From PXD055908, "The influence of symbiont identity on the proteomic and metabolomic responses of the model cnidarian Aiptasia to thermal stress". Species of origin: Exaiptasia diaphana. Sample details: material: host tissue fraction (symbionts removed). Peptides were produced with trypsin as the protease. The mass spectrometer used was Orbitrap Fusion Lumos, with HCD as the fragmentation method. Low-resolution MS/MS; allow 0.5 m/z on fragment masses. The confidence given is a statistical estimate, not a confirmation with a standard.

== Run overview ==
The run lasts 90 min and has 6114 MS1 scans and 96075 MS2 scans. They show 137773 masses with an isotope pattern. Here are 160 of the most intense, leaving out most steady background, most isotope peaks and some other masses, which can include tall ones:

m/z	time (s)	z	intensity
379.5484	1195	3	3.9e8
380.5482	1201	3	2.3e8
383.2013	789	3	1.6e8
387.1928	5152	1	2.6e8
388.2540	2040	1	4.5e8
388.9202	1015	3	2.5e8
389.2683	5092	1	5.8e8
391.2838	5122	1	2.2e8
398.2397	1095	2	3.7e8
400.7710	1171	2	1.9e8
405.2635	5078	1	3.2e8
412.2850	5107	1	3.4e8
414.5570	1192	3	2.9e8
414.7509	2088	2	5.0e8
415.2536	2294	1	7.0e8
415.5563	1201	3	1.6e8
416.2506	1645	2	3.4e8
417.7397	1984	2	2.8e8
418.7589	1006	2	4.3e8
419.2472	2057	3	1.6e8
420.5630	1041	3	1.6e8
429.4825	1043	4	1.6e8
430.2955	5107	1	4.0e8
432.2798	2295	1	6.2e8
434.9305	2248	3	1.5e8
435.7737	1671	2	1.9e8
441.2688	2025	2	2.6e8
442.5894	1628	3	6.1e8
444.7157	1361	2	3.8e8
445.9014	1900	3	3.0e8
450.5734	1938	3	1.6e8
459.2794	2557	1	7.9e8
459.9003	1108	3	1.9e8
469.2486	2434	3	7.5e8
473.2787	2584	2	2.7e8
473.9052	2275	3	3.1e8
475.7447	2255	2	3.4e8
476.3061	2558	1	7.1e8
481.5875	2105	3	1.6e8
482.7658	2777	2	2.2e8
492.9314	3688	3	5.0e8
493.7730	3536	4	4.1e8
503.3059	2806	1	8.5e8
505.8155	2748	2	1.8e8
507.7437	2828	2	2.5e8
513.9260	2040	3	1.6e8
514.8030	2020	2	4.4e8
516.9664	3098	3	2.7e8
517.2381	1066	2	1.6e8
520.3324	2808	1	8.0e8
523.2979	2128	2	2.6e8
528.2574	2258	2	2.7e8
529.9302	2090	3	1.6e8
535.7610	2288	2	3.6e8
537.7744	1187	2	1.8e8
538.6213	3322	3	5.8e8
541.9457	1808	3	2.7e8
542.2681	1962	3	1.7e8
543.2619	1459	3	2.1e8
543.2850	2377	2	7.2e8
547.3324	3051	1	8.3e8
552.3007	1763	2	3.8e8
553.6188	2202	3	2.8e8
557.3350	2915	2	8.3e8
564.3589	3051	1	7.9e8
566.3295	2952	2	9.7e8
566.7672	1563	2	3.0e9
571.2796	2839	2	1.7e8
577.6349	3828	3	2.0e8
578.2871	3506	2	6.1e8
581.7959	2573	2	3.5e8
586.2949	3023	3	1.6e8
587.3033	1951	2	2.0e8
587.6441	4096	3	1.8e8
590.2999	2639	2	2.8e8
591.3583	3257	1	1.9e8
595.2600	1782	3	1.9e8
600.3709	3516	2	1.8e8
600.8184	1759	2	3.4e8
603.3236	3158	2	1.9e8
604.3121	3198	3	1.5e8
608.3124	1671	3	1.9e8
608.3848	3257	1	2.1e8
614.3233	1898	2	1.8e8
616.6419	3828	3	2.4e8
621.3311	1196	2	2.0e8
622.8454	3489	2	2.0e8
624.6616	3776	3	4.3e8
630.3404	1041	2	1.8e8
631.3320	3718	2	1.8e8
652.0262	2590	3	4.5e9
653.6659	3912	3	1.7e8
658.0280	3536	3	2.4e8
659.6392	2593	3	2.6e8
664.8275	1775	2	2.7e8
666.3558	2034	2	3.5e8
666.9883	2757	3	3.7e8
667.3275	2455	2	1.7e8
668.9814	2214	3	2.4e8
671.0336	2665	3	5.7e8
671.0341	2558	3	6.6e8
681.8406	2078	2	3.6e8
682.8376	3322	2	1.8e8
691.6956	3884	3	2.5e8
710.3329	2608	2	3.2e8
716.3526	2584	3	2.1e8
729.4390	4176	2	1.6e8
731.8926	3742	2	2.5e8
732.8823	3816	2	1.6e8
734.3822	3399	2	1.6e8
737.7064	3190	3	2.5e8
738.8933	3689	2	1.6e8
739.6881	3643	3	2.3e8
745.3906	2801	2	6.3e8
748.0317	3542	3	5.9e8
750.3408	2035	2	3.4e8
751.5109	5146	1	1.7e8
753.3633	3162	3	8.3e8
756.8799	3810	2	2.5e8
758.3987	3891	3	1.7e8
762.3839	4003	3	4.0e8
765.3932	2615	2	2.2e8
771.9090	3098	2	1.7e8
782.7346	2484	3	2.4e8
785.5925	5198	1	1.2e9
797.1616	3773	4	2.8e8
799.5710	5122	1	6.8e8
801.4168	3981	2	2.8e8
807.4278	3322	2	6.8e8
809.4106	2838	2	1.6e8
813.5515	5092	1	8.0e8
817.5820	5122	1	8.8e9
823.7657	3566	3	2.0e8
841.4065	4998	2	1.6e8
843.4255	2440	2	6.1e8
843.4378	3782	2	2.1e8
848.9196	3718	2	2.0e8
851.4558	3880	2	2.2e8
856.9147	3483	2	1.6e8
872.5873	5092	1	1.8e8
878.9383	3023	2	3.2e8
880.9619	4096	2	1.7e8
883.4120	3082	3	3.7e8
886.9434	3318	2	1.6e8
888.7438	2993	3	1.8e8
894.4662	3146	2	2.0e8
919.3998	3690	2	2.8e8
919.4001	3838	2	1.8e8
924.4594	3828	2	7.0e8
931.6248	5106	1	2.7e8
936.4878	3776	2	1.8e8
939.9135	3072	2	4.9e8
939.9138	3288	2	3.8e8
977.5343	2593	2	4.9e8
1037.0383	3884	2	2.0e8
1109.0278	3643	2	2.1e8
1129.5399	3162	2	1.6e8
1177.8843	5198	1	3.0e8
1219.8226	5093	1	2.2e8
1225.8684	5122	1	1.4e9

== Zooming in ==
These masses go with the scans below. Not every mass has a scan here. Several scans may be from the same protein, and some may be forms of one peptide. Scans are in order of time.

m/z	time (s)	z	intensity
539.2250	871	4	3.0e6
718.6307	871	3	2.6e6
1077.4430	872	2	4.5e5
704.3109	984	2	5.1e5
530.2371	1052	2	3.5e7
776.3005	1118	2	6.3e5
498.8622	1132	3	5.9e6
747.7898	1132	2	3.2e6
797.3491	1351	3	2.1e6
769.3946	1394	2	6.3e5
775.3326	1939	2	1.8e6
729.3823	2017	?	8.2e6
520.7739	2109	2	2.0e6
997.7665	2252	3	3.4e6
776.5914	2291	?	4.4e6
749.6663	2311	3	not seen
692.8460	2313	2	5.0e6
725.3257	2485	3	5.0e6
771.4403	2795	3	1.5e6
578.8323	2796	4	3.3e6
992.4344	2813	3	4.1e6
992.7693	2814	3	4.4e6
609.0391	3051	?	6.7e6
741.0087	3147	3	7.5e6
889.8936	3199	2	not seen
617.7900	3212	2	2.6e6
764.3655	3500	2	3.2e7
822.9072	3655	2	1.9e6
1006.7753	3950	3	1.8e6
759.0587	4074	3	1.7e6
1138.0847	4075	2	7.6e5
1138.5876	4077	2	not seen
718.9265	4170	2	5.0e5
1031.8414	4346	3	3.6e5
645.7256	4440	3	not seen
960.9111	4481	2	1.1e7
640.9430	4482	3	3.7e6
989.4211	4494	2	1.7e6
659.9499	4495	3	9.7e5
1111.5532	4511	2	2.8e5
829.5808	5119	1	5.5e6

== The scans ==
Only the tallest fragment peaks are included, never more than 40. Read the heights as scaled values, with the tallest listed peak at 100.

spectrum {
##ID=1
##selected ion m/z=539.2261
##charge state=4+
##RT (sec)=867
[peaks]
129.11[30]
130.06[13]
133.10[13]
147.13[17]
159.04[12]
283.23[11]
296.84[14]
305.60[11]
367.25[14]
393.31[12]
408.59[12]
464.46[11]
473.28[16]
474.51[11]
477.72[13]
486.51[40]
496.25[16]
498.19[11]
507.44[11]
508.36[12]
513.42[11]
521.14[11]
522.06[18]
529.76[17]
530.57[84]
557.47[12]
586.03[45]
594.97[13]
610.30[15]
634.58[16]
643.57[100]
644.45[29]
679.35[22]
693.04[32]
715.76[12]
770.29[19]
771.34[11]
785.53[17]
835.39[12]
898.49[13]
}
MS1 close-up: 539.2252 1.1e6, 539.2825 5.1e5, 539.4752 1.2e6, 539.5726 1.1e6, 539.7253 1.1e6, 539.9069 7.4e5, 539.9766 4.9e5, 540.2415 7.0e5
What each peak is:
129.11 y1-H2O
147.13 y1
305.60 b6++
496.25 b5
521.14 b10++
557.47 y9++
586.03 y10++
610.30 b6
643.57 y11++
693.04 y12++
770.29 b7
771.34 b7 13C
Sequence: DHAGDNC(cam)VDGC(cam)FKEC(cam)GGKK
Probability correct: 99%
Source protein: WSC domain-containing protein (A0A913XL14)

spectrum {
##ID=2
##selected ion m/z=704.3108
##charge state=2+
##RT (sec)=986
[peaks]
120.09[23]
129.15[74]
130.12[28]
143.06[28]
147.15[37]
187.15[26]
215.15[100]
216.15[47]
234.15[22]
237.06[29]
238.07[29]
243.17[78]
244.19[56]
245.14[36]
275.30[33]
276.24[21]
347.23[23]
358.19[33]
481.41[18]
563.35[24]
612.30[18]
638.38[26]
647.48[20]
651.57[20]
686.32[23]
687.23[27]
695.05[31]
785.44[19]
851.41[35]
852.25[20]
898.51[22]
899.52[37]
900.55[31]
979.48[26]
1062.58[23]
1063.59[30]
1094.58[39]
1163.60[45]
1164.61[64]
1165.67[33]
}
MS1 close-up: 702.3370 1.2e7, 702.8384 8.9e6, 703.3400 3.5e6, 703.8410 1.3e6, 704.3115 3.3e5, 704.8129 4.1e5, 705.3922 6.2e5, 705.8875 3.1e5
What each peak is:
187.15 a2
215.15 b2
481.41 y8-H2O++
563.35 y5
695.05 precursor-H2O++
851.41 y7
852.25 y7 13C
979.48 y8
1094.58 y9
Sequence: VDVDQC(cam)QETASR
Probability correct: 90%
Source protein: Thioredoxin-like protein 1 (A0A913XDP0)

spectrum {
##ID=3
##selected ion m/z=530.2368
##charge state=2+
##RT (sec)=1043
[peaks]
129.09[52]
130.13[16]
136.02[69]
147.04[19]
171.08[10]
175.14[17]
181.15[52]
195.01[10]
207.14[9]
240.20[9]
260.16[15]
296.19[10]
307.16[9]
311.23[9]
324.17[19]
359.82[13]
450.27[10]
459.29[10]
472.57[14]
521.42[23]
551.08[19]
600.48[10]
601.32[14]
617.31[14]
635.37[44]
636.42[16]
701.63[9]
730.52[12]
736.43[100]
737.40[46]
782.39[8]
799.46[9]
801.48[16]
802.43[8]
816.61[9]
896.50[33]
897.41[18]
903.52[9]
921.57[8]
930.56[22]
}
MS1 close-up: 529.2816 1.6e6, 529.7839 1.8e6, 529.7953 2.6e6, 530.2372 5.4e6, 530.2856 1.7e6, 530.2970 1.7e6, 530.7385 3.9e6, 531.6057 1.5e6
What each peak is:
175.14 y1
296.19 a2
324.17 b2
450.27 y3
521.42 precursor-H2O++
635.37 y5
636.42 y5 13C
736.43 y6
737.40 y6 13C
896.50 y7
897.41 y7 13C
Sequence: YC(cam)TGQQFR
Probability correct: 90%
Source protein: WSC domain-containing protein (A0A913XL14)

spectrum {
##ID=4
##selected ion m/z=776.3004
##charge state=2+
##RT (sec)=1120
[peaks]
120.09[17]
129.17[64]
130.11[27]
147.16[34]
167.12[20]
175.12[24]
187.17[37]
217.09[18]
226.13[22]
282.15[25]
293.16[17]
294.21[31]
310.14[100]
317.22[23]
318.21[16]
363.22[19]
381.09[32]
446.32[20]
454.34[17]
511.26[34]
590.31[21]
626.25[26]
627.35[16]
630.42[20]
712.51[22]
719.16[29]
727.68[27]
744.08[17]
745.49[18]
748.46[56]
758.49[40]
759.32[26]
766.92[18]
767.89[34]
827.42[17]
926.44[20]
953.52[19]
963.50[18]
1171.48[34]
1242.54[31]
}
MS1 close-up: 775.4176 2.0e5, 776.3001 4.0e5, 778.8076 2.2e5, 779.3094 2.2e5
What each peak is:
120.09 immonium F
129.17 y1-H2O
147.16 y1
282.15 a2
293.16 b2-NH3
294.21 y2
310.14 b2
363.22 b3-H2O
381.09 b3
454.34 y3
511.26 y4
626.25 y5
719.16 y12++
827.42 b7
926.44 b8
1171.48 y10
1242.54 y11
Sequence: DH(cam)AGDNC(cam)VDGC(cam)FK
Probability correct: 50%
Not ruled out: (cam)-DHAGDNC(cam)VDGC(cam)FK (confidence 20%); something unlisted (confidence 30%)
The fragments leave the site open.
Source protein: WSC domain-containing protein (A0A913XL14), if the peptide is right

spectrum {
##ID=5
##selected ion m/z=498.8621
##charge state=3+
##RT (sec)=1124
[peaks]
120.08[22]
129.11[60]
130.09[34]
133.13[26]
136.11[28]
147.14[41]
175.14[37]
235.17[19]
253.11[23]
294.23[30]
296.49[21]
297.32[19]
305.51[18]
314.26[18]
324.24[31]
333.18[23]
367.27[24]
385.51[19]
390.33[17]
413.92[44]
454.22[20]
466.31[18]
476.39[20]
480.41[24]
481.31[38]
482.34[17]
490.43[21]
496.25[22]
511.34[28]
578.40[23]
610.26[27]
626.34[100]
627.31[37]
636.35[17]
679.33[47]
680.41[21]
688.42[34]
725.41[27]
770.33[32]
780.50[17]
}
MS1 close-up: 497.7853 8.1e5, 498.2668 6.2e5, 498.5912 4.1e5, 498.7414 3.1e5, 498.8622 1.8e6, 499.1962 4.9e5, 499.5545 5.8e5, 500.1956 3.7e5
Compared with scan 1, the neutral mass is about 659.31 Da lighter. Shared peaks include scan 1's b5, b6, b7 and y1.
What each peak is:
120.08 immonium F
129.11 y1-H2O
147.14 y1
235.17 b2-H2O
253.11 b2
294.23 y2
324.24 b3
454.22 y3
496.25 b5
511.34 y4
610.26 b6
626.34 y5
627.31 y5 13C
725.41 y6
770.33 b7
Sequence: DHAGDNC(cam)VDGC(cam)FK
Probability correct: 99%
Source protein: WSC domain-containing protein (A0A913XL14)

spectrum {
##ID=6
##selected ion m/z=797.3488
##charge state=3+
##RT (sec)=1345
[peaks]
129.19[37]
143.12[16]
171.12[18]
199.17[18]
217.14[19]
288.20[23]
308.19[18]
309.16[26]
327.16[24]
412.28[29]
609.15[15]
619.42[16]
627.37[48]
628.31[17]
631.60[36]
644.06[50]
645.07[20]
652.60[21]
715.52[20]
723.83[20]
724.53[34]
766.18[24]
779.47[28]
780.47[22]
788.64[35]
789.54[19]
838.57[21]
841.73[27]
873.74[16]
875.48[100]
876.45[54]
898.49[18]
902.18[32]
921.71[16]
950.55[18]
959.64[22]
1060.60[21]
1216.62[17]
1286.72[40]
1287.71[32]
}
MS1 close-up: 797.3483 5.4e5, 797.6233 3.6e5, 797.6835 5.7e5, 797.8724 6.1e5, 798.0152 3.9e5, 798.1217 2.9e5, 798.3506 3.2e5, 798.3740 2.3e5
What each peak is:
199.17 b2-H2O
217.14 b2
327.16 b3-H2O
627.37 b6-H2O
644.06 y11++
723.83 y12++
779.47 y13-H2O++
788.64 y13++
873.74 y15++
875.48 y7
876.45 y7 13C
902.18 y16++
1060.60 y9
1286.72 y11
1287.71 y11 13C
Sequence: ESQENGAVEC(cam)PEGKPC(cam)LNSER
Probability correct: 90%
Source protein: Uncharacterized protein (A0A913XII8)

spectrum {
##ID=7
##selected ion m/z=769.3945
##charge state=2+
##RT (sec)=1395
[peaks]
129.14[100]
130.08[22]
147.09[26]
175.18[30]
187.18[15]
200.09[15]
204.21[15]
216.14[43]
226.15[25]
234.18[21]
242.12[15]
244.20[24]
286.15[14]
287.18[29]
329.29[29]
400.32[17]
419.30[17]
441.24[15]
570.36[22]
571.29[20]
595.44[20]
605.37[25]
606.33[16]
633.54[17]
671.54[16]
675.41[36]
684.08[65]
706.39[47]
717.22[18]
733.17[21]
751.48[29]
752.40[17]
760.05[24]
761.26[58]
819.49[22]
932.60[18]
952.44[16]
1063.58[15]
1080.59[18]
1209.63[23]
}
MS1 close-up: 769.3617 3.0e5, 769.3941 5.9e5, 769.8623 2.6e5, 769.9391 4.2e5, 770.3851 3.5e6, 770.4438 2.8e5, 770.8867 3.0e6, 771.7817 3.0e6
What each peak is:
129.14 y1-H2O
147.09 y1
216.14 b2
234.18 y2
329.29 b3
441.24 b4-NH3
605.37 y10++
675.41 y6
761.26 precursor-NH3++
952.44 y8
1063.58 b9
1080.59 y9
1209.63 y10
Sequence: SKIEQNYAEQLSK
Probability correct: 99%
Source protein: Uncharacterized protein (A0A913YXQ5)

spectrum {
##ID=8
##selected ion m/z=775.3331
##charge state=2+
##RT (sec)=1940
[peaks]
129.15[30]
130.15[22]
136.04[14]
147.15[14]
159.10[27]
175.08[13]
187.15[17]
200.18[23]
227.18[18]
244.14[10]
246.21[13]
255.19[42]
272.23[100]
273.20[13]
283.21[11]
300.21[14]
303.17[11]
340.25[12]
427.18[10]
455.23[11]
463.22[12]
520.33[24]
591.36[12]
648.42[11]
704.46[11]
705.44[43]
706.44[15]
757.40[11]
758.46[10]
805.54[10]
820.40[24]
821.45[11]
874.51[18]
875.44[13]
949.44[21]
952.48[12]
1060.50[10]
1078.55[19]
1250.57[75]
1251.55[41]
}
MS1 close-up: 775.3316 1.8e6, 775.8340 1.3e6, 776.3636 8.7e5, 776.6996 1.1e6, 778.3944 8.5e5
What each peak is:
129.15 y1-H2O
147.15 y1
246.21 y2
272.23 a2
283.21 b2-NH3
300.21 b2
303.17 y3
340.25 b3-NH3
455.23 b4-NH3
463.22 y4
520.33 y5
591.36 y6
648.42 y7
705.44 y8
706.44 y8 13C
820.40 y9
821.45 y9 13C
949.44 y10
1060.50 y11-H2O
1078.55 y11
1250.57 y13
1251.55 y13 13C
Sequence: WIGDEEDGGAGC(cam)GVK
Probability correct: 99%
Source protein: Thioredoxin-like protein 1 (A0A913XDP0)

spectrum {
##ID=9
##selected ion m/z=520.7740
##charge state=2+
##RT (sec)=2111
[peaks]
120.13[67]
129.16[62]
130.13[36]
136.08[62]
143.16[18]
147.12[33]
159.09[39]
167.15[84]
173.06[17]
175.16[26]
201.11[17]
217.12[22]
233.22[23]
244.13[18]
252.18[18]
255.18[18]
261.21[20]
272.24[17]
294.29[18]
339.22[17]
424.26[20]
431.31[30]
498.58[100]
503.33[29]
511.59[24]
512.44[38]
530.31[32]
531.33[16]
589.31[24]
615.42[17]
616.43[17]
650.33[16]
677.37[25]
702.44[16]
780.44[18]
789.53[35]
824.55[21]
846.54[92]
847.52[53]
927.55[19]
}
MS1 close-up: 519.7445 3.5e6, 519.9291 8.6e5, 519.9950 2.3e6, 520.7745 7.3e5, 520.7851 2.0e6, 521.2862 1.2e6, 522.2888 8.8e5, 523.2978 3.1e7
What each peak is:
120.13 immonium F
129.16 y1-H2O
136.08 immonium Y
147.12 y1
233.22 a2
244.13 y2-NH3
261.21 y2 or b2
424.26 y3
780.44 y6 or b6
927.55 y7
Sequence: IFENIYNK
Probability correct: 85%
Not ruled out: something unlisted (confidence 15%)
Source protein: Acetylserotonin O-methyltransferase (A0A913XZE6)

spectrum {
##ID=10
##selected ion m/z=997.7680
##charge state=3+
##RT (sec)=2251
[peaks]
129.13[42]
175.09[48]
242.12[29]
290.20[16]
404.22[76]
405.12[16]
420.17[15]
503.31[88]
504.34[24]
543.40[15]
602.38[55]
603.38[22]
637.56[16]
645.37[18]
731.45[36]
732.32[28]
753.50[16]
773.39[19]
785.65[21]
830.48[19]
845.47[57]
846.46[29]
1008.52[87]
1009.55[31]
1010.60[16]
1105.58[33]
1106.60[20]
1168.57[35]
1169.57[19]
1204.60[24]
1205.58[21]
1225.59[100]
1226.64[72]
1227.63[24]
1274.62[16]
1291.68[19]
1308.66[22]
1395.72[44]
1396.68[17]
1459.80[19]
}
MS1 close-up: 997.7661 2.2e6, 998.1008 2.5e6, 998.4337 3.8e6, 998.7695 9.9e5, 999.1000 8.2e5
What each peak is:
175.09 y1
242.12 b2
290.20 y2
404.22 y3
405.12 y3 13C
503.31 y4
504.34 y4 13C
602.38 y5
603.38 y5 13C
645.37 b6
731.45 y6
773.39 b7
830.48 b8
845.47 y7
846.46 y7 13C
1008.52 y8
1009.55 y8 13C
1105.58 b10
1106.60 b10 13C
1168.57 y9
1169.57 y9 13C
1204.60 b11
1205.58 b11 13C
1225.59 y10
1226.64 y10 13C
1274.62 y22++ or b12-NH3
1291.68 b12
1459.80 y12
Sequence: IKDSSNQGC(cam)DVSLQSM(ox)GC(cam)YNEVVNDR
Probability correct: 99%
Source protein: WSC domain-containing protein (A0A913XL14)

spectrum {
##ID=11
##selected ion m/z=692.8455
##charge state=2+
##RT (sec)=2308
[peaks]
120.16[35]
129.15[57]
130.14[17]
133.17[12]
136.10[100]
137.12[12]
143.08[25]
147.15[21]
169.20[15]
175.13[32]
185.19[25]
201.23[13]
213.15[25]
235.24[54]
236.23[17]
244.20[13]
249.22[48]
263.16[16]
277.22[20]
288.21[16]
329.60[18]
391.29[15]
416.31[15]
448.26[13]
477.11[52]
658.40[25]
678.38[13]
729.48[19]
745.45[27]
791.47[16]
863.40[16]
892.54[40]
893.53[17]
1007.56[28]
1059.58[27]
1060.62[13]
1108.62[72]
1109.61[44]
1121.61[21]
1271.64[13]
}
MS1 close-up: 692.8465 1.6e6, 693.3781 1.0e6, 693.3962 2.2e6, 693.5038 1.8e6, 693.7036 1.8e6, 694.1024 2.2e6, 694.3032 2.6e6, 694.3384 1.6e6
What each peak is:
120.16 immonium F
136.10 immonium Y
175.13 y1
249.22 a2
277.22 b2
416.31 y3
745.45 y6
892.54 y7
893.53 y7 13C
1007.56 y8
1108.62 y9
1109.61 y9 13C
1271.64 y10
Sequence: IYTDFNNTLQR
Probability correct: 99%
Source protein: Secreted protein (A0A913WZD0)

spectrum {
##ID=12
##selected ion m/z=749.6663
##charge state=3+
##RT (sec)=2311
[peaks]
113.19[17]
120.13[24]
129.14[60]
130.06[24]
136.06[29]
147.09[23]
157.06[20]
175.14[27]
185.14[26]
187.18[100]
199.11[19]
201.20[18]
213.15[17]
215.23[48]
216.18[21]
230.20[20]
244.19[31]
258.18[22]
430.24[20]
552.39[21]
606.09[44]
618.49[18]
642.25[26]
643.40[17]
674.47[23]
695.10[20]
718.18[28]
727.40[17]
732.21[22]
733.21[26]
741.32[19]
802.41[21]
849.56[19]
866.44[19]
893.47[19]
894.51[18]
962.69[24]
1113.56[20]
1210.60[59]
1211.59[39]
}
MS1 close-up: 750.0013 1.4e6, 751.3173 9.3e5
What each peak is:
136.06 immonium Y
175.14 y1
187.18 a2
215.23 b2
606.09 y10++
618.49 y5
727.40 y12++
893.47 y7
1113.56 y9
1210.60 y10
1211.59 y10 13C
Sequence: TLLDTYSENPGYC(cam)DEEGKR
Probability correct: 90%
Source protein: Uncharacterized protein (A0A913YXQ5)

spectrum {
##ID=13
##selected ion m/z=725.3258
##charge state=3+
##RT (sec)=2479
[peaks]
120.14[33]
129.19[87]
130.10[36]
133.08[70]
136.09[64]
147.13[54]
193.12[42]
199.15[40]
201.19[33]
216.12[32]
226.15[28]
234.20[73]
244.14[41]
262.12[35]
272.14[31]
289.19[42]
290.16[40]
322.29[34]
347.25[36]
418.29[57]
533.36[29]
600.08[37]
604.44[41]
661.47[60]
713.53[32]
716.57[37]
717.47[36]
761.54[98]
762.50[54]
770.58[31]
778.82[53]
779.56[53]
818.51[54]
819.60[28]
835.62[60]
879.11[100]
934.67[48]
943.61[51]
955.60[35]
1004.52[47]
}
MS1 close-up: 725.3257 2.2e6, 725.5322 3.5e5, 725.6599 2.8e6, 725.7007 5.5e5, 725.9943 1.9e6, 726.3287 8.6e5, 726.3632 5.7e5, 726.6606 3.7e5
What each peak is:
129.19 b2 or y1-H2O
147.13 y1
234.20 y2
289.19 b3
347.25 y3
418.29 y4
533.36 y5
600.08 y11++
604.44 y6
717.47 y7
778.82 y14++
818.51 y8
819.60 y8 13C
835.62 y15++
879.11 y16++ or b16++
943.61 y17++
955.60 y9
Sequence: AGC(cam)ESLNEDNEHTLADALSK
Probability correct: 99%
Source protein: Thioredoxin-like protein 1 (A0A913XDP0)

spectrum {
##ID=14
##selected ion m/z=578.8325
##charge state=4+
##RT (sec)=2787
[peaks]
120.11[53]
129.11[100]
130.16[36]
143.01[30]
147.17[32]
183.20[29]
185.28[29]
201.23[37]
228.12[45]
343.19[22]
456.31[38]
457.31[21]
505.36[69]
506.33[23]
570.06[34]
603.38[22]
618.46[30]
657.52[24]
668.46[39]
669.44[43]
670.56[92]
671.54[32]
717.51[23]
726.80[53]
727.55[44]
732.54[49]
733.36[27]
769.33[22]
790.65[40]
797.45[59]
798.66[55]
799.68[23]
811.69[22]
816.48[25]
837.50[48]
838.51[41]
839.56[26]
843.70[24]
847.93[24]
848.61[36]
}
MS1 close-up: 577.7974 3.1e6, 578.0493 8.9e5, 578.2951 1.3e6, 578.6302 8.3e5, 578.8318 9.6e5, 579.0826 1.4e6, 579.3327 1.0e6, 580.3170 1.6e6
What each peak is:
120.11 immonium F
129.11 y1-H2O
147.17 y1
505.36 y5
506.33 y5 13C
618.46 y6
670.56 b11++ or y12++
732.54 y7
733.36 y7 13C
816.48 a7
847.93 b14++
Sequence: VKNFQVQERPLIQNLTSAVK
Probability correct: 99%
Source protein: Acetylserotonin O-methyltransferase (A0A913XZE6)

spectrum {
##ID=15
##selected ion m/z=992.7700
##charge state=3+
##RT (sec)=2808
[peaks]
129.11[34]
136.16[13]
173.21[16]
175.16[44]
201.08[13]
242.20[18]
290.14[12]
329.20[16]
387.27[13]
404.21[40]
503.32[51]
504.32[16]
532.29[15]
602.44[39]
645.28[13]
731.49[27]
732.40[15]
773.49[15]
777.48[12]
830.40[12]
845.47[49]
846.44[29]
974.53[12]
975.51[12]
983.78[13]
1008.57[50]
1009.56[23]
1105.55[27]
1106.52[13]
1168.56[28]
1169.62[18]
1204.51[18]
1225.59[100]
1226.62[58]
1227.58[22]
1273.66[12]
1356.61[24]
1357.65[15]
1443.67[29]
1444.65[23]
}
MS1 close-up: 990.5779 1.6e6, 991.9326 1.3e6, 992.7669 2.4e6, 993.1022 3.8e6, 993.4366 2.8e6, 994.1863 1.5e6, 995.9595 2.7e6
What each peak is:
136.16 immonium Y
175.16 y1
242.20 b2
290.14 y2
329.20 a3
387.27 b7++ or y3-NH3
404.21 y3
503.32 y4
504.32 y4 13C
602.44 y5
645.28 b6
731.49 y6
732.40 y6 13C
773.49 b7
777.48 y13-H2O++
830.40 b8
845.47 y7
846.44 y7 13C
975.51 b18-H2O++
1008.57 y8
1009.56 y8 13C
1105.55 b10
1106.52 b10 13C
1168.56 y9
1169.62 y9 13C
1204.51 b11
1225.59 y10
1226.62 y10 13C
1273.66 b12-H2O
1356.61 y11
1357.65 y11 13C
1443.67 y12
1444.65 y12 13C
Sequence: IKDSSNQGC(cam)DVSLQSMGC(cam)YNEVVNDR at M+1
Probability correct: 99%
Source protein: WSC domain-containing protein (A0A913XL14)

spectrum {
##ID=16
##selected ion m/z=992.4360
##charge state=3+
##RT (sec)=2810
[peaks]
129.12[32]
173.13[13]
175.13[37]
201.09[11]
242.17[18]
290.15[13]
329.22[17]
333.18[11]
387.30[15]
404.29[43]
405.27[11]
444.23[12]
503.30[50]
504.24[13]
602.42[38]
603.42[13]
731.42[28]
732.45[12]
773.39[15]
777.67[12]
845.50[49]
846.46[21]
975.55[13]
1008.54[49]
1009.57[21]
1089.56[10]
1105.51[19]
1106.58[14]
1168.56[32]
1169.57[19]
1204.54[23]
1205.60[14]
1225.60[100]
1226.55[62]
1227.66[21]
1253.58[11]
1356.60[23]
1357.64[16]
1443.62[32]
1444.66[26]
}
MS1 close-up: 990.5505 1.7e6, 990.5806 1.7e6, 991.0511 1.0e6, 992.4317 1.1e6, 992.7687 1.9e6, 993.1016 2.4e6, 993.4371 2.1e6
Compared with scan 10, the neutral mass is about 16.00 Da lighter. The peaks in common include scan 10's y3, y4, y5, y6, y7, y8, y9 and y10. Shifted by that mass: scan 10's y12 to 1443.62.
What each peak is:
175.13 y1
242.17 b2
290.15 y2
329.22 a3
387.30 b7++ or y3-NH3
404.29 y3
405.27 y3 13C
444.23 b4
503.30 y4
504.24 y4 13C
602.42 y5
603.42 y5 13C
731.42 y6
732.45 y6 13C
773.39 b7
845.50 y7
846.46 y7 13C
975.55 b18-H2O++
1008.54 y8
1009.57 y8 13C
1105.51 b10
1106.58 b10 13C
1168.56 y9
1169.57 y9 13C
1204.54 b11
1205.60 b11 13C
1225.60 y10
1226.55 y10 13C
1356.60 y11
1357.64 y11 13C
1443.62 y12
1444.66 y12 13C
Sequence: IKDSSNQGC(cam)DVSLQSMGC(cam)YNEVVNDR
Probability correct: 99%
Source protein: WSC domain-containing protein (A0A913XL14)

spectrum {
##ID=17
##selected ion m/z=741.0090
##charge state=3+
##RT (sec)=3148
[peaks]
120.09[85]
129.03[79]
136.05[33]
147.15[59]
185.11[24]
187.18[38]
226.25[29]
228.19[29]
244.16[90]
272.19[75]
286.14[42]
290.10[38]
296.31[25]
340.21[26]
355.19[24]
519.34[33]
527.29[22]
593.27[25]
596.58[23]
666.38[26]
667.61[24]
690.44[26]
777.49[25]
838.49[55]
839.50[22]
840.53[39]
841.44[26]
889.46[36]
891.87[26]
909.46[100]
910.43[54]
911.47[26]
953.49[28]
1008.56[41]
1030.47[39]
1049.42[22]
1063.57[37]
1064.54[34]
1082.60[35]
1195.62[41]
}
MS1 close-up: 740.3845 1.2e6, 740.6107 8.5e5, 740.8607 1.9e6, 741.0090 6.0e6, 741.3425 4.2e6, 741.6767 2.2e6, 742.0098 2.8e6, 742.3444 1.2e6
What each peak is:
120.09 immonium F
147.15 y1
226.25 y2-H2O
244.16 y2
290.10 b2
355.19 y3-NH3
519.34 y4
666.38 y5
838.49 y7
839.50 y7 13C
909.46 y8
910.43 y8 13C
1008.56 y9
1049.42 b9-NH3
Sequence: EC(cam)PNQHNVSFVAGDFFQPK
Probability correct: 90%
Source protein: Acetylserotonin O-methyltransferase (A0A913XZE6)

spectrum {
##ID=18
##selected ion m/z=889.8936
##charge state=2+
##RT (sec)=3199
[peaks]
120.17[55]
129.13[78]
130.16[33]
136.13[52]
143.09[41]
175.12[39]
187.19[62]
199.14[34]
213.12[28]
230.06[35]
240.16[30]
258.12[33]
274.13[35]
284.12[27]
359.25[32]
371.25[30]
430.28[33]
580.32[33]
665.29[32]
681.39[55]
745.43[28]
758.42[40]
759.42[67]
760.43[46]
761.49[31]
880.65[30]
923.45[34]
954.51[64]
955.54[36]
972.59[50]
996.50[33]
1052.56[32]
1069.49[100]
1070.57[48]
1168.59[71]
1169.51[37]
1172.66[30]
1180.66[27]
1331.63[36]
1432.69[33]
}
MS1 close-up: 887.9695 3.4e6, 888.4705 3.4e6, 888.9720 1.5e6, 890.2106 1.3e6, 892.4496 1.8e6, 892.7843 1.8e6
What each peak is:
120.17 immonium F
136.13 immonium Y
175.12 y1
430.28 b4-H2O
580.32 y5
681.39 y6
954.51 y8
955.54 y8 13C
1069.49 y9
1070.57 y9 13C
1168.59 y10
1169.51 y10 13C
1331.63 y11
1432.69 y12
Sequence: AFQTYVDC(cam)LTSASC(cam)R
Probability correct: 99%
Source protein: Secreted protein (A0A913WZD0)

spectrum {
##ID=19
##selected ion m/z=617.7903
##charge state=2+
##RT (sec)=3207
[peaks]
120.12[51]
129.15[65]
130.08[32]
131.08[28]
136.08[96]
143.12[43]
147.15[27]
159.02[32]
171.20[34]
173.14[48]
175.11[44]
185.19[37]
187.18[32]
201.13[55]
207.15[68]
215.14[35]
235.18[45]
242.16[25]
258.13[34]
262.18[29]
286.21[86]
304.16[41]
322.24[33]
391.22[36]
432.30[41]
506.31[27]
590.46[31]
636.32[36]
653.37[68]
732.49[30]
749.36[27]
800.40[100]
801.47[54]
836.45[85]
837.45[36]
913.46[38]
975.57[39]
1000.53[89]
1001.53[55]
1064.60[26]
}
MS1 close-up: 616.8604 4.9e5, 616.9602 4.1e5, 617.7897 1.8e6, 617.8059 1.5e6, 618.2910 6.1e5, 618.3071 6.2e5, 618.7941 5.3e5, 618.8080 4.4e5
What each peak is:
120.12 immonium F
136.08 immonium Y
175.11 y1
207.15 a2
235.18 b2
262.18 y2
304.16 b3-H2O
322.24 b3
391.22 y3
506.31 y4
653.37 y5
800.40 y6
801.47 y6 13C
913.46 y7
1000.53 y8
1001.53 y8 13C
Sequence: AYSLFFDESR
Probability correct: 99%
Source protein: RuvB-like helicase (A0A913WVC7)

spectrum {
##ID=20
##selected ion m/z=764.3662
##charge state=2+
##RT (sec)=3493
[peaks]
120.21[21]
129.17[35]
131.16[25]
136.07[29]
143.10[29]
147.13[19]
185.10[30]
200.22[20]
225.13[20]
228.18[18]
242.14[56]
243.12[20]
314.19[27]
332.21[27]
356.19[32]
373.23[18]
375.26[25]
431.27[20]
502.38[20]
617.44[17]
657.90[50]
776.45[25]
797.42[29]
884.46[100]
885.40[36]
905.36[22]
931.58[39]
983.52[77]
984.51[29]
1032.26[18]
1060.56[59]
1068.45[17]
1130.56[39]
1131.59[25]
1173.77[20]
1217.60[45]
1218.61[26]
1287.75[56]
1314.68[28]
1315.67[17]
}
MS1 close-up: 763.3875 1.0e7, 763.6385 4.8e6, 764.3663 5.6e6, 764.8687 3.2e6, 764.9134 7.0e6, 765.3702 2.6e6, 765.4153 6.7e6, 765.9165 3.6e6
What each peak is:
120.21 immonium F
143.10 b2
375.26 y3
657.90 y11++
797.42 y6
884.46 y7
885.40 y7 13C
983.52 y8
984.51 y8 13C
1130.56 y9
1131.59 y9 13C
1217.60 y10
1218.61 y10 13C
1314.68 y11
1315.67 y11 13C
Sequence: AAAPSFVSC(cam)FDLSR
Probability correct: 99%
Source protein: Acetylserotonin O-methyltransferase (A0A913XZE6)

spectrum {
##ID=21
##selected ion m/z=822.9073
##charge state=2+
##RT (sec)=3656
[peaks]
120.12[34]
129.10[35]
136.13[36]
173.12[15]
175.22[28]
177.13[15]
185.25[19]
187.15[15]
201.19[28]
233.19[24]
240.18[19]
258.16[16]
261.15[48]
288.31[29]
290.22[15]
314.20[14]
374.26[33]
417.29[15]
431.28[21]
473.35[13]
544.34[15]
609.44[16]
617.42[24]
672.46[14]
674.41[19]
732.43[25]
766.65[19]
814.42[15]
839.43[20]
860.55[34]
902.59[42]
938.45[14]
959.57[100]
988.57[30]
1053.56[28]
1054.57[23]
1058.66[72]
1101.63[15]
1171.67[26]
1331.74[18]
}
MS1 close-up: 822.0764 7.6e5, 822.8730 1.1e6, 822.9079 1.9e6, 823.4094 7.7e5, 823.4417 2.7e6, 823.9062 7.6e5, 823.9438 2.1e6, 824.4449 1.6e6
What each peak is:
173.12 a2
175.22 y1
201.19 b2
288.31 y2
314.20 b3
417.29 y3
544.34 b5
617.42 y5
732.43 y6
766.65 y13++
860.55 y7
988.57 y8
1101.63 y9
1331.74 y11
Sequence: (ac)-ASLDDLQKDAEEIR
Probability correct: 99%
Source protein: Calcyclin-binding protein (A0A913WWL7)

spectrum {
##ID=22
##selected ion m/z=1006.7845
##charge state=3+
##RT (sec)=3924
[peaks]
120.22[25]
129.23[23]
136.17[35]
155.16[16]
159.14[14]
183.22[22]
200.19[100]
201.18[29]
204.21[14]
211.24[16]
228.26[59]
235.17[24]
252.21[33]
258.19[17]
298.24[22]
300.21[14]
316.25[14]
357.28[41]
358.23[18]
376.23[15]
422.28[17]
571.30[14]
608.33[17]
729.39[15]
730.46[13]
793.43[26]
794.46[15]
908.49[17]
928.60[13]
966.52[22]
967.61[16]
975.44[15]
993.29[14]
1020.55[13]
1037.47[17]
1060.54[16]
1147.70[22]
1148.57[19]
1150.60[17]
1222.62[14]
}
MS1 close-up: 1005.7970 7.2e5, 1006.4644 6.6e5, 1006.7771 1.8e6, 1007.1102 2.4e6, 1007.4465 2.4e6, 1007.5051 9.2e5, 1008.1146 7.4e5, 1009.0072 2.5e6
What each peak is: none made
Sequence: unidentified

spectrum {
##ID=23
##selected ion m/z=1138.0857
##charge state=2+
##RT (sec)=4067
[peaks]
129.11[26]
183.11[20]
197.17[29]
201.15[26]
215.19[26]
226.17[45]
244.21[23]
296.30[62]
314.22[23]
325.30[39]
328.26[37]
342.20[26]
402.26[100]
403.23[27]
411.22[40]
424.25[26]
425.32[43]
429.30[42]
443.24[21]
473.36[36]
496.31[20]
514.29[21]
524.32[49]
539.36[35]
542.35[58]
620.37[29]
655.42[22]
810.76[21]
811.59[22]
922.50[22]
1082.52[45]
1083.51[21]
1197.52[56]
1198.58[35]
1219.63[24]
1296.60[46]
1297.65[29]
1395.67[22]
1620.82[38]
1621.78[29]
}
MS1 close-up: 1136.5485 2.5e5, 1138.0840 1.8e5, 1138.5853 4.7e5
What each peak is:
129.11 y1-H2O
197.17 b2-H2O
201.15 y2-NH3
215.19 b2
296.30 b3-H2O
314.22 b3
402.26 y4
403.23 y4 13C
473.36 y5
514.29 a5
524.32 b5-H2O
542.35 b5
620.37 y6
655.42 b6
810.76 y15++
922.50 y9
1082.52 y10
1083.51 y10 13C
1197.52 y11
1198.58 y11 13C
1296.60 y12
1297.65 y12 13C
1395.67 y13
1620.82 y15
1621.78 y15 13C
Sequence: ITVLDLPQVVDC(cam)SSQFAPSAK
Probability correct: 98%
Source protein: Acetylserotonin O-methyltransferase (A0A913XZE6)

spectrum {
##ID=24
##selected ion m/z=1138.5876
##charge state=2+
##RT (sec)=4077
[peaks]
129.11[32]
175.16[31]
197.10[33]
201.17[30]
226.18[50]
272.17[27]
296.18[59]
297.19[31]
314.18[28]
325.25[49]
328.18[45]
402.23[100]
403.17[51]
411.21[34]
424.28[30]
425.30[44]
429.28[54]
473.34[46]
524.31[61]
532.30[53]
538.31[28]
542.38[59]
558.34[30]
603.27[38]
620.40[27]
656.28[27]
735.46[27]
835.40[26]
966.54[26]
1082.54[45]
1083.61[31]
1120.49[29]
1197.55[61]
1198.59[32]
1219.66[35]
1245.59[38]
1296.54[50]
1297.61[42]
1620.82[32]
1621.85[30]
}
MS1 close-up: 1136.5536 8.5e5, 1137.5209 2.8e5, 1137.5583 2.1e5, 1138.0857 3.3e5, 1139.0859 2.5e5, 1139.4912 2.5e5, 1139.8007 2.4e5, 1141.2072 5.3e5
What each peak is:
129.11 y1-H2O
197.10 b2-H2O
201.17 y2-NH3
296.18 b3-H2O
314.18 b3
402.23 y4
473.34 y5
524.31 b5-H2O
542.38 b5
620.40 y6
735.46 b7-NH3
835.40 y8
1082.54 y10
1083.61 y10 13C
1197.55 y11
1198.59 y11 13C
1296.54 y12
1297.61 y12 13C
1620.82 y15
1621.85 y15 13C
Sequence: ITVLDLPQVVDC(cam)SSQFAPSAK at M+1
Probability correct: 99%
Source protein: Acetylserotonin O-methyltransferase (A0A913XZE6)

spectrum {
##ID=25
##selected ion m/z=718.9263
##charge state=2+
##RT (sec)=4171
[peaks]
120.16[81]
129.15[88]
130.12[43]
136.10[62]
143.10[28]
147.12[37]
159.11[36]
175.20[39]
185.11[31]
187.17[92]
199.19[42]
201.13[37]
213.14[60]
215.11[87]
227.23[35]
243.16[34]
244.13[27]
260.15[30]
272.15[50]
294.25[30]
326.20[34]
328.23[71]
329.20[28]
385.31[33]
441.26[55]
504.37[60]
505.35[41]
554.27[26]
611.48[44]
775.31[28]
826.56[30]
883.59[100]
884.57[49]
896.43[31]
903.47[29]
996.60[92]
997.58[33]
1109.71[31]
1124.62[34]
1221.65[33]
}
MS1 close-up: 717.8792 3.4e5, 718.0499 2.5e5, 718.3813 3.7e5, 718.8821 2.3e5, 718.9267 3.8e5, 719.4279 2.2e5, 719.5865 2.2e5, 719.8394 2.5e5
What each peak is:
175.20 y1
187.17 a2
215.11 b2
272.15 y2
328.23 b3
385.31 y3
441.26 b4
554.27 b5
611.48 b6
826.56 y7
883.59 y8
884.57 y8 13C
996.60 y9
997.58 y9 13C
1109.71 y10
Sequence: DVLLLGNDLVIPR
Probability correct: 99%
Source protein: Hepatocyte nuclear factor 4 (A0A913WZS6)

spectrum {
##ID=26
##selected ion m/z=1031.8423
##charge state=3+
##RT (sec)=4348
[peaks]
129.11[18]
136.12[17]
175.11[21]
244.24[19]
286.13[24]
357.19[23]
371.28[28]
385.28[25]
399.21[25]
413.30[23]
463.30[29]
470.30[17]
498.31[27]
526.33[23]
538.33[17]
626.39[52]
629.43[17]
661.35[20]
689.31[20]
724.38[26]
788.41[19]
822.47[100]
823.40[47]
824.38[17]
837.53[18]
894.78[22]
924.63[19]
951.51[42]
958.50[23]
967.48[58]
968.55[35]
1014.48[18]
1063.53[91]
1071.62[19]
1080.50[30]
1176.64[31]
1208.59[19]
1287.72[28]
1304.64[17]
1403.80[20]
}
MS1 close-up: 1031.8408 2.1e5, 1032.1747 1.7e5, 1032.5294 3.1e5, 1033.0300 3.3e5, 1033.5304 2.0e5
What each peak is:
136.12 immonium Y
175.11 y1
244.24 y2-H2O
385.28 a4
413.30 b4
463.30 y4
526.33 b5
626.39 y5
822.47 y7
823.40 y7 13C
951.51 y8
958.50 b9
1063.53 y9-NH3
1071.62 b10 or b19++
1080.50 y9
1208.59 y10
Sequence: LLDALVGM(ox)ELLEVQQTDQEEPVYSNSR at M+1
Probability correct: 90%
Source protein: Acetylserotonin O-methyltransferase (A0A913XZE6)

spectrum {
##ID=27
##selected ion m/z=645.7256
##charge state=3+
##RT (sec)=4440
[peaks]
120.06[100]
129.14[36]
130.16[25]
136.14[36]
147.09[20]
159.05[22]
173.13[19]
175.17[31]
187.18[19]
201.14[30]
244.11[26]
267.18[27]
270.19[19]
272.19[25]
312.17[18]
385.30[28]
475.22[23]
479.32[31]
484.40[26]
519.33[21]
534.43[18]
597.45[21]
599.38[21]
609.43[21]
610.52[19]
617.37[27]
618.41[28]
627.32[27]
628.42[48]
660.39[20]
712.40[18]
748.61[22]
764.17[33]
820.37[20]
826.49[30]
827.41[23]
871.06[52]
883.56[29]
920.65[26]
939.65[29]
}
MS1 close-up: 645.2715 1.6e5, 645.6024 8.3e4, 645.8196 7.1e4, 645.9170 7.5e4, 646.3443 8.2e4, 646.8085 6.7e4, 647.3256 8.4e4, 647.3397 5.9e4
Against scan 25, the neutral mass is about 498.32 Da heavier. Shared peaks include that scan's y1, y2, y3, y7 and y8. Moved by the same mass: scan 25's b4 to 939.65 (b9 here).
What each peak is:
173.13 a2
175.17 y1
201.14 b2
272.19 y2
385.30 y3
484.40 y4
597.45 y5
712.40 y6
826.49 y7
883.56 y8
939.65 b9
Sequence: SLGLKDVLLLGNDLVIPR
Probability correct: 99%
Source protein: Hepatocyte nuclear factor 4 (A0A913WZS6)

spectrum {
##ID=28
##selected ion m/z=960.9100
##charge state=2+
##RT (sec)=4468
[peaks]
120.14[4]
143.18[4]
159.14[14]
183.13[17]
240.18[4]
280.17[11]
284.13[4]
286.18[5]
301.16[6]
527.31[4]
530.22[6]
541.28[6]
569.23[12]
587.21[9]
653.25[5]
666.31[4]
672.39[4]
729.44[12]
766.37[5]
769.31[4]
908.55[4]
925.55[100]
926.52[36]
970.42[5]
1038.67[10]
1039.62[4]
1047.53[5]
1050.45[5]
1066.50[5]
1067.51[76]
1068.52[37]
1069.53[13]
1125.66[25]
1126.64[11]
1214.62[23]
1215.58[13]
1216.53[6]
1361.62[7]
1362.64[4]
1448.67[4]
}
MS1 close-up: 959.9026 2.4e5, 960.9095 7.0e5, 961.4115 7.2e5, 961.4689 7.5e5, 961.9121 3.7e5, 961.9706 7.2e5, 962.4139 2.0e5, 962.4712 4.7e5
What each peak is:
120.14 immonium F
159.14 immonium W
653.25 y5
672.39 y11-H2O++
766.37 y6
970.42 y8
1050.45 y9-NH3
1067.51 y9
1068.52 y9 13C
1214.62 y10
1215.58 y10 13C
1361.62 y11
1362.64 y11 13C
1448.67 y12
Sequence: GDWNSFFPGFLC(cam)AC(cam)SR
Probability correct: 90%
Source protein: WSC domain-containing protein (A0A913XL14)

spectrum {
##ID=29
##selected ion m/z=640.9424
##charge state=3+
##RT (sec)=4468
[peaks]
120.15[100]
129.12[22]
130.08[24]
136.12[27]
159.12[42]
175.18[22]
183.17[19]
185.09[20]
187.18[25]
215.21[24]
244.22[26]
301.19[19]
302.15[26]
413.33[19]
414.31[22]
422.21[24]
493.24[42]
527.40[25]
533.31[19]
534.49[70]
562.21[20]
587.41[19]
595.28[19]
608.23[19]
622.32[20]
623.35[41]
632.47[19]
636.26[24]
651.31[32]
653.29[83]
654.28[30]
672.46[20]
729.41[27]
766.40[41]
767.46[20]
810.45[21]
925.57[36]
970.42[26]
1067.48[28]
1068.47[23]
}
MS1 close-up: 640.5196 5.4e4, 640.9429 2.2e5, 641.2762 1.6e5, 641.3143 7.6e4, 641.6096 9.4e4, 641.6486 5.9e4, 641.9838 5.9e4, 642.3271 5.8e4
Same neutral mass as scan 28, at another charge and at about the same time. The peaks in common include scan 28's y5, y6, y8 and y9.
What each peak is:
120.15 immonium F
159.12 immonium W
175.18 y1
244.22 y2-H2O
422.21 y3
493.24 y4
534.49 y9++
608.23 y10++
636.26 y5-NH3
653.29 y5
654.28 y5 13C
672.46 y11-H2O++
766.40 y6
767.46 y6 13C
970.42 y8
1067.48 y9
1068.47 y9 13C
Sequence: GDWNSFFPGFLC(cam)AC(cam)SR
Probability correct: 99%
Source protein: WSC domain-containing protein (A0A913XL14)

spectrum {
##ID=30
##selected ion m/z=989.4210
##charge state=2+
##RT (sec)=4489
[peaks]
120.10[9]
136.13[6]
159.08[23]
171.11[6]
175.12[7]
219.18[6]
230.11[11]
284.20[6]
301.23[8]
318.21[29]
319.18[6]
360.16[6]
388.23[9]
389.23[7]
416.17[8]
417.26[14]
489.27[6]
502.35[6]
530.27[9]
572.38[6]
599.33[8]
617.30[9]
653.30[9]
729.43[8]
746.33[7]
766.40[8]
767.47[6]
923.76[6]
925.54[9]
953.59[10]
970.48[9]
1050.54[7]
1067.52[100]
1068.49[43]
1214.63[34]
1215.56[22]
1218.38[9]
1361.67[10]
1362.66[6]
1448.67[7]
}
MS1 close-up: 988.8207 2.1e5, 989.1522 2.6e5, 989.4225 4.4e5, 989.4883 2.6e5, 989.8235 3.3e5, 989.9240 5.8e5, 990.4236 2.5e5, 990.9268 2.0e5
Compared with scan 28, the neutral mass is about 57.02 Da heavier. The peaks in common include scan 28's y5, y6, y8, y9, y10, y11 and y12.
What each peak is:
120.10 immonium F
159.08 immonium W
175.12 y1
230.11 b2
388.23 a3
416.17 b3
502.35 a4
530.27 b4
599.33 b5-H2O
617.30 b5
653.30 y5
746.33 b6-H2O
766.40 y6
970.48 y8
1050.54 y9-NH3
1067.52 y9
1068.49 y9 13C
1214.63 y10
1215.56 y10 13C
1361.67 y11
1362.66 y11 13C
1448.67 y12
Sequence: (cam)-GDWNSFFPGFLC(cam)AC(cam)SR
Probability correct: 70%
Not ruled out: something unlisted (confidence 30%)
Source protein: WSC domain-containing protein (A0A913XL14), if the peptide is right

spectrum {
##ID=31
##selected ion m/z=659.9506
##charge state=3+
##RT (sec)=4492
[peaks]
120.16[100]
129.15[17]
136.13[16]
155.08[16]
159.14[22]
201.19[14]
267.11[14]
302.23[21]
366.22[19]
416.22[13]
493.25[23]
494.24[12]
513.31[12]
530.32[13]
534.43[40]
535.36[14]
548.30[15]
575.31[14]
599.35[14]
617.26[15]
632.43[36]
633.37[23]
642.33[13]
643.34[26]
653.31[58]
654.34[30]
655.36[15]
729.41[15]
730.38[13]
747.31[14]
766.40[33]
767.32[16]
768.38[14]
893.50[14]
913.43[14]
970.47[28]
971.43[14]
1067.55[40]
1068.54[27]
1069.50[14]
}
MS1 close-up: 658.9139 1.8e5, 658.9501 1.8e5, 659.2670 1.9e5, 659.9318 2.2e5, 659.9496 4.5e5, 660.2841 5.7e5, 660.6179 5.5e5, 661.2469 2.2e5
Relative to scan 28, the neutral mass is about 57.02 Da heavier. Recurring here: that scan's y5, y6, y8 and y9.
What each peak is:
120.16 immonium F
159.14 immonium W
416.22 b3
493.25 y4
513.31 b4-NH3
530.32 b4
534.43 y9++
617.26 b5
653.31 y5
654.34 y5 13C
747.31 b6-NH3
766.40 y6
767.32 y6 13C
893.50 b15-H2O++ or b7-H2O
913.43 y7
970.47 y8
971.43 y8 13C
1067.55 y9
1068.54 y9 13C
Sequence: (cam)-GDWNSFFPGFLC(cam)AC(cam)SR
Probability correct: 70%
Not ruled out: something unlisted (confidence 30%)
Source protein: WSC domain-containing protein (A0A913XL14), if the peptide is right

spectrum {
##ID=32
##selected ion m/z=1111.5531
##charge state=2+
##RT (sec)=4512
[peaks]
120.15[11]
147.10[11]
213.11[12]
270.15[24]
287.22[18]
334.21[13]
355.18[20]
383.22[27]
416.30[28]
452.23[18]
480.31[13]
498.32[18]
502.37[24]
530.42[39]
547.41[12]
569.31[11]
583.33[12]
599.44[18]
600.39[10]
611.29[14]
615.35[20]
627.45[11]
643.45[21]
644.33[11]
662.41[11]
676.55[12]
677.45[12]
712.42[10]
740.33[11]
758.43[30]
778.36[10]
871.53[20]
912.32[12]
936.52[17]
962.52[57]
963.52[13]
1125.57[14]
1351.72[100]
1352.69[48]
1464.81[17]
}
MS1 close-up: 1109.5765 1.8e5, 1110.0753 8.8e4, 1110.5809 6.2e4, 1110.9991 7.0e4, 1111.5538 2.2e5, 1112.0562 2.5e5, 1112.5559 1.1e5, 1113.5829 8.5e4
What each peak is:
120.15 immonium F
147.10 y1
416.30 y4
480.31 b5-H2O
498.32 b5
530.42 y5
583.33 a6
611.29 b6
676.55 y12++
677.45 y6
740.33 b7-H2O
758.43 b7
778.36 y7
871.53 b8
962.52 y9
963.52 y9 13C
1125.57 y10
1351.72 y12
1352.69 y12 13C
1464.81 y13
Sequence: DLPDGLFLPEYPSTFNPTAK
Probability correct: 99%
Source protein: ATP-grasp domain-containing protein (A0A913WZ48)

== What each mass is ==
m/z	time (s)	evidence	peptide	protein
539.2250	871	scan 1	DHAGDNC(cam)VDGC(cam)FKEC(cam)GGKK	WSC domain-containing protein (A0A913XL14)
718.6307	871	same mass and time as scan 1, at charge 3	DHAGDNC(cam)VDGC(cam)FKEC(cam)GGKK	WSC domain-containing protein (A0A913XL14)
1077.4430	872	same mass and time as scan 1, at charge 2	DHAGDNC(cam)VDGC(cam)FKEC(cam)GGKK	WSC domain-containing protein (A0A913XL14)
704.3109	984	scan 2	VDVDQC(cam)QETASR	Thioredoxin-like protein 1 (A0A913XDP0)
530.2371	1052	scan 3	YC(cam)TGQQFR	WSC domain-containing protein (A0A913XL14)
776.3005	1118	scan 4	DH(cam)AGDNC(cam)VDGC(cam)FK (uncertain)	WSC domain-containing protein (A0A913XL14), if the peptide is right
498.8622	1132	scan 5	DHAGDNC(cam)VDGC(cam)FK	WSC domain-containing protein (A0A913XL14)
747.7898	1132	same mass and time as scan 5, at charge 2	DHAGDNC(cam)VDGC(cam)FK	WSC domain-containing protein (A0A913XL14)
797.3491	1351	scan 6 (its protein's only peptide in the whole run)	ESQENGAVEC(cam)PEGKPC(cam)LNSER	Uncharacterized protein (A0A913XII8) (rests on one peptide)
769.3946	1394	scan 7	SKIEQNYAEQLSK	Uncharacterized protein (A0A913YXQ5)
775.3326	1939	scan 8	WIGDEEDGGAGC(cam)GVK	Thioredoxin-like protein 1 (A0A913XDP0)
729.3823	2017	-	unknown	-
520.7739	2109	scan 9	IFENIYNK	Acetylserotonin O-methyltransferase (A0A913XZE6)
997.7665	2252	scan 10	IKDSSNQGC(cam)DVSLQSM(ox)GC(cam)YNEVVNDR	WSC domain-containing protein (A0A913XL14)
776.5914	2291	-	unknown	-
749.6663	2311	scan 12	TLLDTYSENPGYC(cam)DEEGKR	Uncharacterized protein (A0A913YXQ5)
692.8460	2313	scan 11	IYTDFNNTLQR	Secreted protein (A0A913WZD0)
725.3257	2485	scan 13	AGC(cam)ESLNEDNEHTLADALSK	Thioredoxin-like protein 1 (A0A913XDP0)
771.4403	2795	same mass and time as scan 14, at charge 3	VKNFQVQERPLIQNLTSAVK	Acetylserotonin O-methyltransferase (A0A913XZE6)
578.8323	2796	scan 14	VKNFQVQERPLIQNLTSAVK	Acetylserotonin O-methyltransferase (A0A913XZE6)
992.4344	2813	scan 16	IKDSSNQGC(cam)DVSLQSMGC(cam)YNEVVNDR	WSC domain-containing protein (A0A913XL14)
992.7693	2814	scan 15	IKDSSNQGC(cam)DVSLQSMGC(cam)YNEVVNDR at M+1	WSC domain-containing protein (A0A913XL14)
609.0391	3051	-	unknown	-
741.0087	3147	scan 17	EC(cam)PNQHNVSFVAGDFFQPK	Acetylserotonin O-methyltransferase (A0A913XZE6)
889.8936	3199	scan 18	AFQTYVDC(cam)LTSASC(cam)R	Secreted protein (A0A913WZD0)
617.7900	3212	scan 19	AYSLFFDESR	RuvB-like helicase (A0A913WVC7)
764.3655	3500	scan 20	AAAPSFVSC(cam)FDLSR	Acetylserotonin O-methyltransferase (A0A913XZE6)
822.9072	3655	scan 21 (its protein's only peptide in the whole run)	(ac)-ASLDDLQKDAEEIR	Calcyclin-binding protein (A0A913WWL7) (rests on one peptide)
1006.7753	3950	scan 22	unknown	-
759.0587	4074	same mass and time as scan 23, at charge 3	ITVLDLPQVVDC(cam)SSQFAPSAK	Acetylserotonin O-methyltransferase (A0A913XZE6)
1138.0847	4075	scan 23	ITVLDLPQVVDC(cam)SSQFAPSAK	Acetylserotonin O-methyltransferase (A0A913XZE6)
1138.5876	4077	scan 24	ITVLDLPQVVDC(cam)SSQFAPSAK at M+1	Acetylserotonin O-methyltransferase (A0A913XZE6)
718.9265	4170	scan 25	DVLLLGNDLVIPR	Hepatocyte nuclear factor 4 (A0A913WZS6)
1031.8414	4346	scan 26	LLDALVGM(ox)ELLEVQQTDQEEPVYSNSR at M+1	Acetylserotonin O-methyltransferase (A0A913XZE6)
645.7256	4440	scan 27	SLGLKDVLLLGNDLVIPR	Hepatocyte nuclear factor 4 (A0A913WZS6)
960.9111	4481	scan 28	GDWNSFFPGFLC(cam)AC(cam)SR	WSC domain-containing protein (A0A913XL14)
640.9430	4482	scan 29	GDWNSFFPGFLC(cam)AC(cam)SR	WSC domain-containing protein (A0A913XL14)
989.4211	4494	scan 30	(cam)-GDWNSFFPGFLC(cam)AC(cam)SR (uncertain)	WSC domain-containing protein (A0A913XL14), if the peptide is right
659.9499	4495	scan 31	(cam)-GDWNSFFPGFLC(cam)AC(cam)SR (uncertain)	WSC domain-containing protein (A0A913XL14), if the peptide is right
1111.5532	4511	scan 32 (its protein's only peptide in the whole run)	DLPDGLFLPEYPSTFNPTAK	ATP-grasp domain-containing protein (A0A913WZ48) (rests on one peptide)
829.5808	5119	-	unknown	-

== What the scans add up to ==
- Scans 1, 3, 5, 10, 15, 16, 28 and 29: 5 peptides of WSC domain-containing protein (A0A913XL14). These scans cover residues 245-271, 277-302 and 326-341 of its 442 residues. Scans 4, 30 and 31 may belong here too.
- Scans 2, 8 and 13: 3 peptides of Thioredoxin-like protein 1 (A0A913XDP0). These scans cover residues 63-74, 110-124 and 136-155 of its 292 residues.
- Scans 7 and 12: 2 peptides of Uncharacterized protein (A0A913YXQ5). These scans cover residues 39-51 and 327-345 of its 532 residues.
- Scans 9, 14, 17, 20, 23, 24 and 26: 6 peptides of Acetylserotonin O-methyltransferase (A0A913XZE6). These scans cover residues 70-96, 113-132, 149-156, 172-185 and 212-251 of its 359 residues.
- Scans 11 and 18: 2 peptides of Secreted protein (A0A913WZD0). These scans cover residues 64-78 and 177-187 of its 206 residues.
- Scans 25 and 27: 2 peptides of Hepatocyte nuclear factor 4 (A0A913WZS6). These scans cover residues 199-216 of its 453 residues.